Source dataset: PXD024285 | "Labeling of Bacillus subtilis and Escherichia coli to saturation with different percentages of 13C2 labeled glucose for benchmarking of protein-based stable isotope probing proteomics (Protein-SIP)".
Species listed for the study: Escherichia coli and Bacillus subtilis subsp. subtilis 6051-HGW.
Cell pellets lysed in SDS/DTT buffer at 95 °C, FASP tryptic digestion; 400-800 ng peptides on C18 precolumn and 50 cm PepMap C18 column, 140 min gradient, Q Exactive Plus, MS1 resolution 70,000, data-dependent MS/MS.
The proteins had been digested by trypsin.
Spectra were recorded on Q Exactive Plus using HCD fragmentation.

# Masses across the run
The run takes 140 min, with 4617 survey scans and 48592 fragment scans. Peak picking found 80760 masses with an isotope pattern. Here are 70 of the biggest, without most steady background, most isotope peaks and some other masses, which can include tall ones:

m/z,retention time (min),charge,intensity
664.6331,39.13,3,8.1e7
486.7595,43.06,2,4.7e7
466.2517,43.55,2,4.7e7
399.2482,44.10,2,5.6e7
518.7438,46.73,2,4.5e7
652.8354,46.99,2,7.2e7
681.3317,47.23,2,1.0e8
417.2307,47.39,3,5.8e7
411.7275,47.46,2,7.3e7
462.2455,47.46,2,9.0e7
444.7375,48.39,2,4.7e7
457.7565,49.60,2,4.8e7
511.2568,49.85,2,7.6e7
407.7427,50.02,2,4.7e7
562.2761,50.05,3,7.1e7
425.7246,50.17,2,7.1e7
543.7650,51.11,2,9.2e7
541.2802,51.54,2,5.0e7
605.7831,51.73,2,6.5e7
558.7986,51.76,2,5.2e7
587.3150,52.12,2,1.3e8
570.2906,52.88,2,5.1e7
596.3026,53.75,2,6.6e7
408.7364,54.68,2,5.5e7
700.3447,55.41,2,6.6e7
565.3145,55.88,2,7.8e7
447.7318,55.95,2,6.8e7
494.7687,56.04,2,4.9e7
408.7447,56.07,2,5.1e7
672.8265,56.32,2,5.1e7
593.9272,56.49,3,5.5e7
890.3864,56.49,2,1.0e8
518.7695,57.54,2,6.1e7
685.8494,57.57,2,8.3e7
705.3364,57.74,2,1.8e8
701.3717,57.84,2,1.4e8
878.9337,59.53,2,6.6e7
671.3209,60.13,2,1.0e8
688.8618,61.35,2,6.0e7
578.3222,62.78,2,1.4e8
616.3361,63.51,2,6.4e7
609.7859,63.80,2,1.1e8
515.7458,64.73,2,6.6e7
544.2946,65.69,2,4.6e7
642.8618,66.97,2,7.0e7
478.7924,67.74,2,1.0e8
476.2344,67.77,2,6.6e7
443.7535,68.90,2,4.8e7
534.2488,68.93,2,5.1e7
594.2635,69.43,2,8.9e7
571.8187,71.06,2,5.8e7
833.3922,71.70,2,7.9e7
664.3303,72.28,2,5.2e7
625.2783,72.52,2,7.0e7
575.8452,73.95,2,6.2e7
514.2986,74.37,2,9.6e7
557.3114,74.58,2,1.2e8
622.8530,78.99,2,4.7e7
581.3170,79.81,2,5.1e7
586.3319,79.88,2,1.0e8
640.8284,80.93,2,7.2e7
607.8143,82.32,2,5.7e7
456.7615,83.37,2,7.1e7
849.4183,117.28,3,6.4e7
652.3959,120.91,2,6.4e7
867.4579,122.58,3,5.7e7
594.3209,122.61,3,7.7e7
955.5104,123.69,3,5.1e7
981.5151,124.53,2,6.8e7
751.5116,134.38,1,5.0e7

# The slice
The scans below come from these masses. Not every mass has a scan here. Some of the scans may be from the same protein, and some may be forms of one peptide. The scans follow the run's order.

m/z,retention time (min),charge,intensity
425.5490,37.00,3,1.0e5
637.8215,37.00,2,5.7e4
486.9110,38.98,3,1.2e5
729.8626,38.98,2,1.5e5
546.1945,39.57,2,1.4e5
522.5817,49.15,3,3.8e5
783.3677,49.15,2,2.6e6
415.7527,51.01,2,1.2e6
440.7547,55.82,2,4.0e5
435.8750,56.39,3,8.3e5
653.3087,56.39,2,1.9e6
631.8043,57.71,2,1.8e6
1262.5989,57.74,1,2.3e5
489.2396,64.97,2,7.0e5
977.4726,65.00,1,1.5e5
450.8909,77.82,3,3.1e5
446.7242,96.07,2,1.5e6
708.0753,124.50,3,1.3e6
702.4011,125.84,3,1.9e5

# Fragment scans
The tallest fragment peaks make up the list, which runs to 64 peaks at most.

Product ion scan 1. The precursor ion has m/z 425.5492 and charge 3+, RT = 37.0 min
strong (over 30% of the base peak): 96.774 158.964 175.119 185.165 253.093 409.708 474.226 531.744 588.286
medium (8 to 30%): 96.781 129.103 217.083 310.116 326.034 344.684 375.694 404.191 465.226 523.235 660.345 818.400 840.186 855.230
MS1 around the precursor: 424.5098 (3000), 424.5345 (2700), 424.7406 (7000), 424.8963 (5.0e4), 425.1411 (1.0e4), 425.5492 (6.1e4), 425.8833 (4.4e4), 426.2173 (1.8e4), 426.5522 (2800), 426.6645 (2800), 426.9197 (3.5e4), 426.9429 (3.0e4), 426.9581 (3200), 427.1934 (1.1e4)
Peptide: VLDEGTQKNDR
P(correct): 99%
Fragment annotation: {"175.119": "y1", "404.191": "y3", "660.345": "y5", "818.400": "y7", "409.708": "y7 2+", "474.226": "y8 2+", "531.744": "y9 2+", "588.286": "y10 2+", "465.226": "y8-H2O 2+", "523.235": "y9-NH3 2+", "185.165": "a2"}

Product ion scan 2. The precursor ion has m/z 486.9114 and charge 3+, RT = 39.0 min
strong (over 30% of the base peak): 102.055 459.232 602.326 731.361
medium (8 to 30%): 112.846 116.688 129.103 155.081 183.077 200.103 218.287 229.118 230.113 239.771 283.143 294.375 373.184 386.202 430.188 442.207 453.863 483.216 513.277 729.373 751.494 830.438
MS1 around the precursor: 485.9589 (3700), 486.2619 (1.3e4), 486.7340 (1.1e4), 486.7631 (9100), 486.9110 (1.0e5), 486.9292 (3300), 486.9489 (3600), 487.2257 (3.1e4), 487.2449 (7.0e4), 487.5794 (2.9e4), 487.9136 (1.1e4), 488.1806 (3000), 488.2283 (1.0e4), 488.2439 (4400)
Peptide: AQTQAEVEAQQQK
P(correct): 90%
Fragment annotation: {"602.326": "y5", "731.361": "y6", "830.438": "y7", "200.103": "b2", "129.103": "y1-H2O", "386.202": "y3-NH3", "513.277": "y4-H2O", "183.077": "b2-NH3", "283.143": "b3-H2O", "483.216": "b5-NH3", "102.055": "E immonium"}

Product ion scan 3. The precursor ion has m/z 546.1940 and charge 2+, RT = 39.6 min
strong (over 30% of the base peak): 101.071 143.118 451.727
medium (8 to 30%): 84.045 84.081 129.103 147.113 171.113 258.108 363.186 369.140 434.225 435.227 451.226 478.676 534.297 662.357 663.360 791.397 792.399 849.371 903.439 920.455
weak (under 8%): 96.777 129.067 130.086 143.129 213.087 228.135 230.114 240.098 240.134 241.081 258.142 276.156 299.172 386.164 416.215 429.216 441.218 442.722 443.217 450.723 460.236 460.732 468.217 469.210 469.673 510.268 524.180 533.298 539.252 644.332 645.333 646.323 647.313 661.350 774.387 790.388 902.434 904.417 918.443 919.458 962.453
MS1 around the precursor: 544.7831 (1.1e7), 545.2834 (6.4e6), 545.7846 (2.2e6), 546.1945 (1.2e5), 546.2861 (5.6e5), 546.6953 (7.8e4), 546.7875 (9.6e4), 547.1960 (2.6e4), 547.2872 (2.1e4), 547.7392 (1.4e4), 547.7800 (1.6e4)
Peptide: unknown

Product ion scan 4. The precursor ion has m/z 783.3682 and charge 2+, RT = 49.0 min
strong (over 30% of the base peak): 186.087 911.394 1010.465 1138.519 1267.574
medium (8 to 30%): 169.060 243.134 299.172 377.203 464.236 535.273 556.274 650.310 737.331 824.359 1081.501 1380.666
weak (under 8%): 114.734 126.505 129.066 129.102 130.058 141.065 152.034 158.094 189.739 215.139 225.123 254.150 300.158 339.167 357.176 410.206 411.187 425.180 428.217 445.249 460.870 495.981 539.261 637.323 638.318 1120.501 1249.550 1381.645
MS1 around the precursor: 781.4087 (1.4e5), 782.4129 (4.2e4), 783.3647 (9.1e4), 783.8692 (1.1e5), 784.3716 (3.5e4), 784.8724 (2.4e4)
Peptide: GQIEGAVSSSDASTEK
P(correct): 99%
Fragment annotation: {"377.203": "y3", "464.236": "y4", "535.273": "y5", "737.331": "y7", "824.359": "y8", "911.394": "y9", "1010.465": "y10", "1081.501": "y11", "1138.519": "y12", "1267.574": "y13", "186.087": "b2", "299.172": "b3", "428.217": "b4", "556.274": "b6", "129.102": "y1-H2O", "1249.550": "y13-H2O", "169.060": "b2-NH3", "410.206": "b4-H2O", "411.187": "b4-NH3", "638.318": "b7-NH3", "158.094": "a2", "129.066": "internal GA", "215.139": "internal IE-CO", "225.123": "internal IE-H2O", "243.134": "internal IE", "300.158": "internal IEG", "357.176": "internal EGAV"}

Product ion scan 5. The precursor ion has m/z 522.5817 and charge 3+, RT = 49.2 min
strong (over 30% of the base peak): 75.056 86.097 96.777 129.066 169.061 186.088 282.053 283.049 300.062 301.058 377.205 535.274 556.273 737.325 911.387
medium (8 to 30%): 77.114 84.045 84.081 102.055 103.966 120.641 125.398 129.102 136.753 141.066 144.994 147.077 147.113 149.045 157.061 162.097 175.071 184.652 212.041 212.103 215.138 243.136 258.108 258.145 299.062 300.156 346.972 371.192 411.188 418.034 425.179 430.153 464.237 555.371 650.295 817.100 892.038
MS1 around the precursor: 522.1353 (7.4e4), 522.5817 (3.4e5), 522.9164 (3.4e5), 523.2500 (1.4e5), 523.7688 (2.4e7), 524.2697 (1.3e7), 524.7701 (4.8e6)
The same neutral mass as scan 4, in a different charge state and at about the same time. The peaks in common include that scan's b2, b6, y3, y4, y5, y7 and y9.
Peptide: GQIEGAVSSSDASTEK
P(correct): 99%
Fragment annotation: {"147.113": "y1", "377.205": "y3", "464.237": "y4", "535.274": "y5", "650.295": "y6", "737.325": "y7", "911.387": "y9", "186.088": "b2", "556.273": "b6", "129.102": "y1-H2O", "258.145": "y2-H2O", "169.061": "b2-NH3", "411.188": "b4-NH3", "129.066": "internal GA", "147.077": "internal SS-CO", "157.061": "internal SS-H2O", "175.071": "internal SS", "215.138": "internal IE-CO", "243.136": "internal IE", "258.108": "internal EGA", "300.156": "internal IEG", "371.192": "internal QIE", "84.045": "E-H2O immonium", "84.081": "K-NH3 immonium", "86.097": "L/I immonium", "102.055": "E immonium"}

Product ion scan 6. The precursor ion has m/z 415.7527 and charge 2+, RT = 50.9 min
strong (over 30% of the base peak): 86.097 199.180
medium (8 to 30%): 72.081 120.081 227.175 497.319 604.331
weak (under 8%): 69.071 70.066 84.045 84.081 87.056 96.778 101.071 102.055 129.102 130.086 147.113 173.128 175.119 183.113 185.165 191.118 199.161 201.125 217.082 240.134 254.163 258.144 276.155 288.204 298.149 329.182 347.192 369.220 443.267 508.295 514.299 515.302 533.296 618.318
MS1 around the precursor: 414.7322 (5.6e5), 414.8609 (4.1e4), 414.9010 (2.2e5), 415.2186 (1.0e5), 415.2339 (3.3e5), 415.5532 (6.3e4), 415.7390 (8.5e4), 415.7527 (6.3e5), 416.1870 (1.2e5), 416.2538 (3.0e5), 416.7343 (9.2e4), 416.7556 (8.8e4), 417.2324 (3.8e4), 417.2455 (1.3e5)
Peptide: IIASVAEK
P(correct): 99%
Fragment annotation: {"147.113": "y1", "276.155": "y2", "347.192": "y3", "533.296": "y5", "604.331": "y6", "227.175": "b2", "129.102": "y1-H2O", "130.086": "y1-NH3", "258.144": "y2-H2O", "329.182": "y3-H2O", "199.180": "a2", "72.081": "V immonium", "84.045": "E-H2O immonium", "84.081": "K-NH3 immonium", "86.097": "L/I immonium", "102.055": "E immonium"}

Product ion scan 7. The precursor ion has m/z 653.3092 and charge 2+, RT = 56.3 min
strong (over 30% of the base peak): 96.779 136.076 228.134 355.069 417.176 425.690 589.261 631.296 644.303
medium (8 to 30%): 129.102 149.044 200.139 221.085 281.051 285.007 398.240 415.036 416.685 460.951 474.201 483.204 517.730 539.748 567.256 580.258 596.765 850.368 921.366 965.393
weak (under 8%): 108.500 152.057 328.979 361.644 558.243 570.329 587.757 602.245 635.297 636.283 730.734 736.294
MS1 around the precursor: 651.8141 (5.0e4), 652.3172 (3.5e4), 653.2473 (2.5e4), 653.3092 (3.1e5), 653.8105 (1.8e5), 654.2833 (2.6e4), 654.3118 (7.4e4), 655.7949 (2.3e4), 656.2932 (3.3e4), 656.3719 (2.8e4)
Peptide: none found

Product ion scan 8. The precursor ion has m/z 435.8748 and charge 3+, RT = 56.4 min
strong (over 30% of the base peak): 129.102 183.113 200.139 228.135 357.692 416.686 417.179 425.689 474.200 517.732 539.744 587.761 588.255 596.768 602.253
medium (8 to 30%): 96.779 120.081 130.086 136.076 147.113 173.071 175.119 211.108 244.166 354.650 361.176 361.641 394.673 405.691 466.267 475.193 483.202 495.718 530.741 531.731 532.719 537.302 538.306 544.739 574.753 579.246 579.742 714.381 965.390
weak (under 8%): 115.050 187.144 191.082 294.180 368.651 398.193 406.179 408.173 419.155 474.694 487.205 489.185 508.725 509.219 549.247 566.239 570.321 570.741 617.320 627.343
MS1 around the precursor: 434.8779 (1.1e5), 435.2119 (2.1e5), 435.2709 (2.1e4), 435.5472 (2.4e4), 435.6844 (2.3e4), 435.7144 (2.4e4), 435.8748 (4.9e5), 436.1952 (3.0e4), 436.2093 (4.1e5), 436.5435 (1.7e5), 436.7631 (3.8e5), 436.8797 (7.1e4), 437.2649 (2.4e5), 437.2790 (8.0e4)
Peptide: LNIDQNPGTAPK and a calcium ion in place of two protons (+37.947 Da), position not fixed by the fragments
P(correct): 90%
Fragment annotation: {"147.113": "y1", "244.166": "y2", "570.321": "y6", "965.390": "y9", "483.202": "y9 2+", "539.744": "y10 2+", "596.768": "y11 2+", "228.135": "b2", "129.102": "y1-H2O", "130.086": "y1-NH3", "474.200": "y9-H2O 2+", "474.694": "y9-NH3 2+", "530.741": "y10-H2O 2+", "587.761": "y11-H2O 2+", "588.255": "y11-NH3 2+", "211.108": "b2-NH3", "200.139": "a2"}

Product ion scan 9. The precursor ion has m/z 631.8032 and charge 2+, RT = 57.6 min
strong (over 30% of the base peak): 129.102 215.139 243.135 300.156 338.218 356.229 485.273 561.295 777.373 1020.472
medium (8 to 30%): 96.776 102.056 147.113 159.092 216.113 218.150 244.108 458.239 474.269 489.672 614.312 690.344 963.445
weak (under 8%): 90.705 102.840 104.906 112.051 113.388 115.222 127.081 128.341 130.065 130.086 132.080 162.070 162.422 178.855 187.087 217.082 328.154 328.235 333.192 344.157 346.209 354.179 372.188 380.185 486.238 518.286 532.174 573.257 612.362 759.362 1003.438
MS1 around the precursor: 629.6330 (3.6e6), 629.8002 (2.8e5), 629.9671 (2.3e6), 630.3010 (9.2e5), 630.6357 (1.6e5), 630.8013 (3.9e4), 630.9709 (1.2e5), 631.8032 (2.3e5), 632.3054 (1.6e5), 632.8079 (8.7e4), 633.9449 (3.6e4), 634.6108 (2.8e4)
Peptide: LEGWSESGAQAK
P(correct): 99%
Fragment annotation: {"147.113": "y1", "218.150": "y2", "346.209": "y3", "474.269": "y5", "561.295": "y6", "690.344": "y7", "777.373": "y8", "963.445": "y9", "1020.472": "y10", "243.135": "b2", "300.156": "b3", "486.238": "b4", "573.257": "b5", "129.102": "y1-H2O", "130.086": "y1-NH3", "759.362": "y8-H2O", "380.185": "y8-H2O 2+", "1003.438": "y10-NH3", "215.139": "a2", "458.239": "a4", "216.113": "internal GW-CO", "217.082": "internal SE", "244.108": "internal GW", "344.157": "internal SGAQ", "102.056": "E immonium", "159.092": "W immonium"}

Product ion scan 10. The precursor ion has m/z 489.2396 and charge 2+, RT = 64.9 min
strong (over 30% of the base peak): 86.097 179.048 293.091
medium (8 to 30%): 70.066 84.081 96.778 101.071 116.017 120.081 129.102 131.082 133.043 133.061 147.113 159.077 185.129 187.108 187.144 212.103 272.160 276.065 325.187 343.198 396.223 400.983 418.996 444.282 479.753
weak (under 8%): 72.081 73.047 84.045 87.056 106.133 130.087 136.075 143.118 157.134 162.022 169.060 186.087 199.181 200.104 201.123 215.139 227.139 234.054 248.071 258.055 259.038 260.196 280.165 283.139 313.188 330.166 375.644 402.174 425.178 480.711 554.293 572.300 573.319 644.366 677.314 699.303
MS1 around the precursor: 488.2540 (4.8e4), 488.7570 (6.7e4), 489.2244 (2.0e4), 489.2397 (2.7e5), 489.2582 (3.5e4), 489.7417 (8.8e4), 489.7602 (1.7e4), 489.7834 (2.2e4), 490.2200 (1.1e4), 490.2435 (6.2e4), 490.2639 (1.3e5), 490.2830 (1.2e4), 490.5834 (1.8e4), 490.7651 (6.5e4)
Peptide: SALAQTINC(+57.02)
P(correct): 99%
Fragment annotation: {"179.048": "y1", "293.091": "y2", "159.077": "b2", "272.160": "b3", "343.198": "b4", "572.300": "b6", "276.065": "y2-NH3", "325.187": "b4-H2O", "554.293": "b6-H2O", "131.082": "a2", "157.134": "internal AL-CO", "185.129": "internal AL", "187.144": "internal TI-CO", "200.104": "internal AQ", "215.139": "internal TI", "313.188": "internal LAQ", "84.045": "Q-NH3 immonium", "86.097": "L/I immonium", "87.056": "N immonium", "101.071": "Q immonium", "133.043": "C(cam) immonium"}

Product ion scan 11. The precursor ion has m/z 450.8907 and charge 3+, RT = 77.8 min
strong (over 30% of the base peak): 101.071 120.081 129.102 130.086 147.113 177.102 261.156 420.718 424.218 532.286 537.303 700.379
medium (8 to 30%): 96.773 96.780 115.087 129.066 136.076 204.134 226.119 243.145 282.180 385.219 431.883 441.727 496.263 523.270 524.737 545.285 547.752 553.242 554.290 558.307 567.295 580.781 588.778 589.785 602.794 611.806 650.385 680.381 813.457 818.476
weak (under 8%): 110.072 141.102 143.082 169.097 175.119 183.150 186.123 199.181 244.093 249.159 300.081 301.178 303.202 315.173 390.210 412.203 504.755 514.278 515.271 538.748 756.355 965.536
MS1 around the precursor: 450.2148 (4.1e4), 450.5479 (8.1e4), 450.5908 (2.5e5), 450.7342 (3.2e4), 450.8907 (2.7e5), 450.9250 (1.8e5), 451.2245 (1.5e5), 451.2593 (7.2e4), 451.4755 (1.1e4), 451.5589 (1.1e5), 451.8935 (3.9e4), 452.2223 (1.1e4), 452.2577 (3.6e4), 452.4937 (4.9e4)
Peptide: GADVALIGTPDGVK and a calcium ion in place of two protons (+37.947 Da), position not fixed by the fragments
P(correct): 40%
Fragment annotation: {"147.113": "y1", "303.202": "y3", "504.755": "y10 2+", "554.290": "y11 2+", "611.806": "y12 2+", "431.883": "y13 3+", "129.066": "b2", "244.093": "b3", "129.102": "y1-H2O", "130.086": "y1-NH3", "545.285": "y11-H2O 2+", "602.794": "y12-H2O 2+", "101.071": "a2"}

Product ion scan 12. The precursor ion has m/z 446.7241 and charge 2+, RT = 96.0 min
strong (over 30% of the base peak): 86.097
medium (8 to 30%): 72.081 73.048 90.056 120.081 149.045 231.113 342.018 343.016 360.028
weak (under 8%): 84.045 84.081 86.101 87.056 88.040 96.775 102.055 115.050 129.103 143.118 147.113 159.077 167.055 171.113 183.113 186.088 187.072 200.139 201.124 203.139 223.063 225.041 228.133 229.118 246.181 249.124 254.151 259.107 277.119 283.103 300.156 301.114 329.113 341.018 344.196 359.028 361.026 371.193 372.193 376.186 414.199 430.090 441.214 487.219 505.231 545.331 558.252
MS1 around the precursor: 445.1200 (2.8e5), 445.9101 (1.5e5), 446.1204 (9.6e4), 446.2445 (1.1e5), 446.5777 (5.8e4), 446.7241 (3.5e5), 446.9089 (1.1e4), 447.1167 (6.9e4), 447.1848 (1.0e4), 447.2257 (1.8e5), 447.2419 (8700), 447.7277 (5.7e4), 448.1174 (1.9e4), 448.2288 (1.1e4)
Peptide: EFLDANLA
P(correct): 55%
Fragment annotation: {"90.056": "y1", "203.139": "y2", "277.119": "b2", "505.231": "b4", "300.156": "y3-NH3", "371.193": "y4-NH3", "259.107": "b2-H2O", "372.193": "b3-H2O", "487.219": "b4-H2O", "558.252": "b5-H2O", "102.055": "a1", "249.124": "a2", "159.077": "internal DA-CO", "186.088": "internal AN", "187.072": "internal DA", "200.139": "internal NL-CO", "201.124": "internal LD-CO", "228.133": "internal NL", "229.118": "internal LD", "301.114": "internal DAN", "376.186": "internal FLD", "414.199": "internal LDAN", "84.045": "E-H2O immonium", "86.097": "L/I immonium", "87.056": "N immonium", "88.040": "D immonium", "120.081": "F immonium"}

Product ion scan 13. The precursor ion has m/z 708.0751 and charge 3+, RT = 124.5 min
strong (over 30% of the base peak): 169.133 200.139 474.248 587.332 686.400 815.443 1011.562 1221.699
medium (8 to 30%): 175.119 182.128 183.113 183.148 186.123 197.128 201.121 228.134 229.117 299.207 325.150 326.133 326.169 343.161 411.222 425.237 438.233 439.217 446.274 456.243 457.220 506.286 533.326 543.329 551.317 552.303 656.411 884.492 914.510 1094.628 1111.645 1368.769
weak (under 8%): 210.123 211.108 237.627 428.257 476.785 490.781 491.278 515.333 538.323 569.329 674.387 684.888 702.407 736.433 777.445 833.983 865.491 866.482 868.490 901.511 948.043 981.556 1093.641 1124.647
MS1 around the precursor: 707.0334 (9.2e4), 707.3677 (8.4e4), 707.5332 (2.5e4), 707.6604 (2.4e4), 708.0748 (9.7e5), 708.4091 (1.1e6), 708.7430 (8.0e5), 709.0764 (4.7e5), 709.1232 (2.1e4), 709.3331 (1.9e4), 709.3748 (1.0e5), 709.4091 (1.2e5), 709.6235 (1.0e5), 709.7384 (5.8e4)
Peptide: QVDILGKFPLPVEVIPMAR
P(correct): 99%
Fragment annotation: {"175.119": "y1", "474.248": "y4", "237.627": "y4 2+", "587.332": "y5", "686.400": "y6", "815.443": "y7", "914.510": "y8", "1011.562": "y9", "506.286": "y9 2+", "1124.647": "y10", "1221.699": "y11", "1368.769": "y12", "684.888": "y12 2+", "777.445": "y14 2+", "833.983": "y15 2+", "948.043": "y17 2+", "228.134": "b2", "343.161": "b3", "456.243": "b4", "569.329": "b5", "901.511": "b8", "1111.645": "b10", "457.220": "y4-NH3", "229.117": "y4-NH3 2+", "210.123": "b2-H2O", "211.108": "b2-NH3", "325.150": "b3-H2O", "326.133": "b3-NH3", "438.233": "b4-H2O", "439.217": "b4-NH3", "551.317": "b5-H2O", "552.303": "b5-NH3", "736.433": "b7-H2O", "884.492": "b8-NH3", "490.781": "b9-H2O 2+", "1093.641": "b10-H2O", "1094.628": "b10-NH3", "200.139": "a2", "169.133": "internal PV-CO", "186.123": "internal GK", "197.128": "internal PV", "299.207": "internal LGK", "326.169": "internal PVE", "425.237": "internal PVEV", "446.274": "internal LGKF", "538.323": "internal PVEVI", "491.278": "b9-H2O 2+ 13C"}

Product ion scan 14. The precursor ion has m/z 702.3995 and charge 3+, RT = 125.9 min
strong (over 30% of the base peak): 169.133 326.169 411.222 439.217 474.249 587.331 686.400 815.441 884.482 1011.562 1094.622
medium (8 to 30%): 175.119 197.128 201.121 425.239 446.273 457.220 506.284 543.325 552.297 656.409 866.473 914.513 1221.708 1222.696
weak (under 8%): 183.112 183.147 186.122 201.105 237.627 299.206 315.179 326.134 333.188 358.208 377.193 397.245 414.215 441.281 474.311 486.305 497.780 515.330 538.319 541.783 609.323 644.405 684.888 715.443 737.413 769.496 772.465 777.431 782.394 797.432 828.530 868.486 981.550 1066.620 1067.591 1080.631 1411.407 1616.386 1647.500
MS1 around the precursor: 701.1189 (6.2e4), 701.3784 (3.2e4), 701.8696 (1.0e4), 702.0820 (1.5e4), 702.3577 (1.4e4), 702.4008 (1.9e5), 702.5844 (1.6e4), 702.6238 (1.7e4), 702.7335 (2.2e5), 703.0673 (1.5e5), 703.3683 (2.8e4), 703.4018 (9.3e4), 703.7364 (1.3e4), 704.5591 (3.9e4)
Against scan 13, the neutral mass is about 17.03 Da lighter. The peaks in common include that scan's y5, y6, y7, y8, y9, y9 2+, y11 and y12 2+. Shifted by that mass: scan 13's b3 to 326.134, b4 to 439.217, b5 to 552.297, b8 to 884.482, b10 to 1094.622.
Peptide: (-17.03)-QVDILGKFPLPVEVIPMAR
P(correct): 99%
Fragment annotation: {"175.119": "y1", "377.193": "y3", "474.249": "y4", "237.627": "y4 2+", "587.331": "y5", "686.400": "y6", "815.441": "y7", "914.513": "y8", "1011.562": "y9", "506.284": "y9 2+", "1221.708": "y11", "684.888": "y12 2+", "326.134": "b3", "439.217": "b4", "552.297": "b5", "609.323": "b6", "737.413": "b7", "884.482": "b8", "1094.622": "b10", "457.220": "y4-NH3", "797.432": "y7-H2O", "866.473": "b8-H2O", "183.112": "a2", "411.222": "a4", "1066.620": "a10", "169.133": "internal PV-CO", "186.122": "internal GK", "197.128": "internal PV", "299.206": "internal LGK", "326.169": "internal PVE", "358.208": "internal FPL", "425.239": "internal PVEV", "446.273": "internal LGKF", "486.305": "internal KFPL", "538.319": "internal PVEVI"}

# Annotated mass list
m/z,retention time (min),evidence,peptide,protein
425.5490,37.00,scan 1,VLDEGTQKNDR,thyA
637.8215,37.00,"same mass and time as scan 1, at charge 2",VLDEGTQKNDR,thyA
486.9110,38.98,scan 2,AQTQAEVEAQQQK,hsdR
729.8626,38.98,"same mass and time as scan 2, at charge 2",AQTQAEVEAQQQK,hsdR
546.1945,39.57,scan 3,not assigned,-
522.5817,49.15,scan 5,GQIEGAVSSSDASTEK,rpiA
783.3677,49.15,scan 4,GQIEGAVSSSDASTEK,rpiA
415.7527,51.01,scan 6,IIASVAEK,rpiA
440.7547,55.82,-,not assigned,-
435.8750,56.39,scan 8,"LNIDQNPGTAPK, carrying a calcium ion in place of two protons (+37.947 Da) at an undetermined site",trxA
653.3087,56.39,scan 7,not assigned,-
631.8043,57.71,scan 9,LEGWSESGAQAK,ybcJ
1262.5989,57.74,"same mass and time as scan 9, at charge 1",LEGWSESGAQAK,ybcJ
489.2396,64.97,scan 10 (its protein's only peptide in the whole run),SALAQTINC(+57.02),aroL (rests on one peptide)
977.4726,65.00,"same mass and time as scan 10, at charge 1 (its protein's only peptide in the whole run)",SALAQTINC(+57.02),aroL (rests on one peptide)
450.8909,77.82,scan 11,"GADVALIGTPDGVK plus a calcium ion in place of two protons (+37.947 Da), site not determined (only a guess)","rpiA, if the peptide is right"
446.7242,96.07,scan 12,EFLDANLA (uncertain),"trxA, if the peptide is right"
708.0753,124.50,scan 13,QVDILGKFPLPVEVIPMAR,rpiA
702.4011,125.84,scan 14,(-17.03)-QVDILGKFPLPVEVIPMAR,rpiA

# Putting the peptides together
- Scans 4, 5, 6, 13 and 14: 3 peptides of Ribose-5-phosphate isomerase A (rpiA, P0A7Z2). These scans cover residues 44-59, 105-112 and 122-140 of its 219 residues. Scan 11 may belong here too.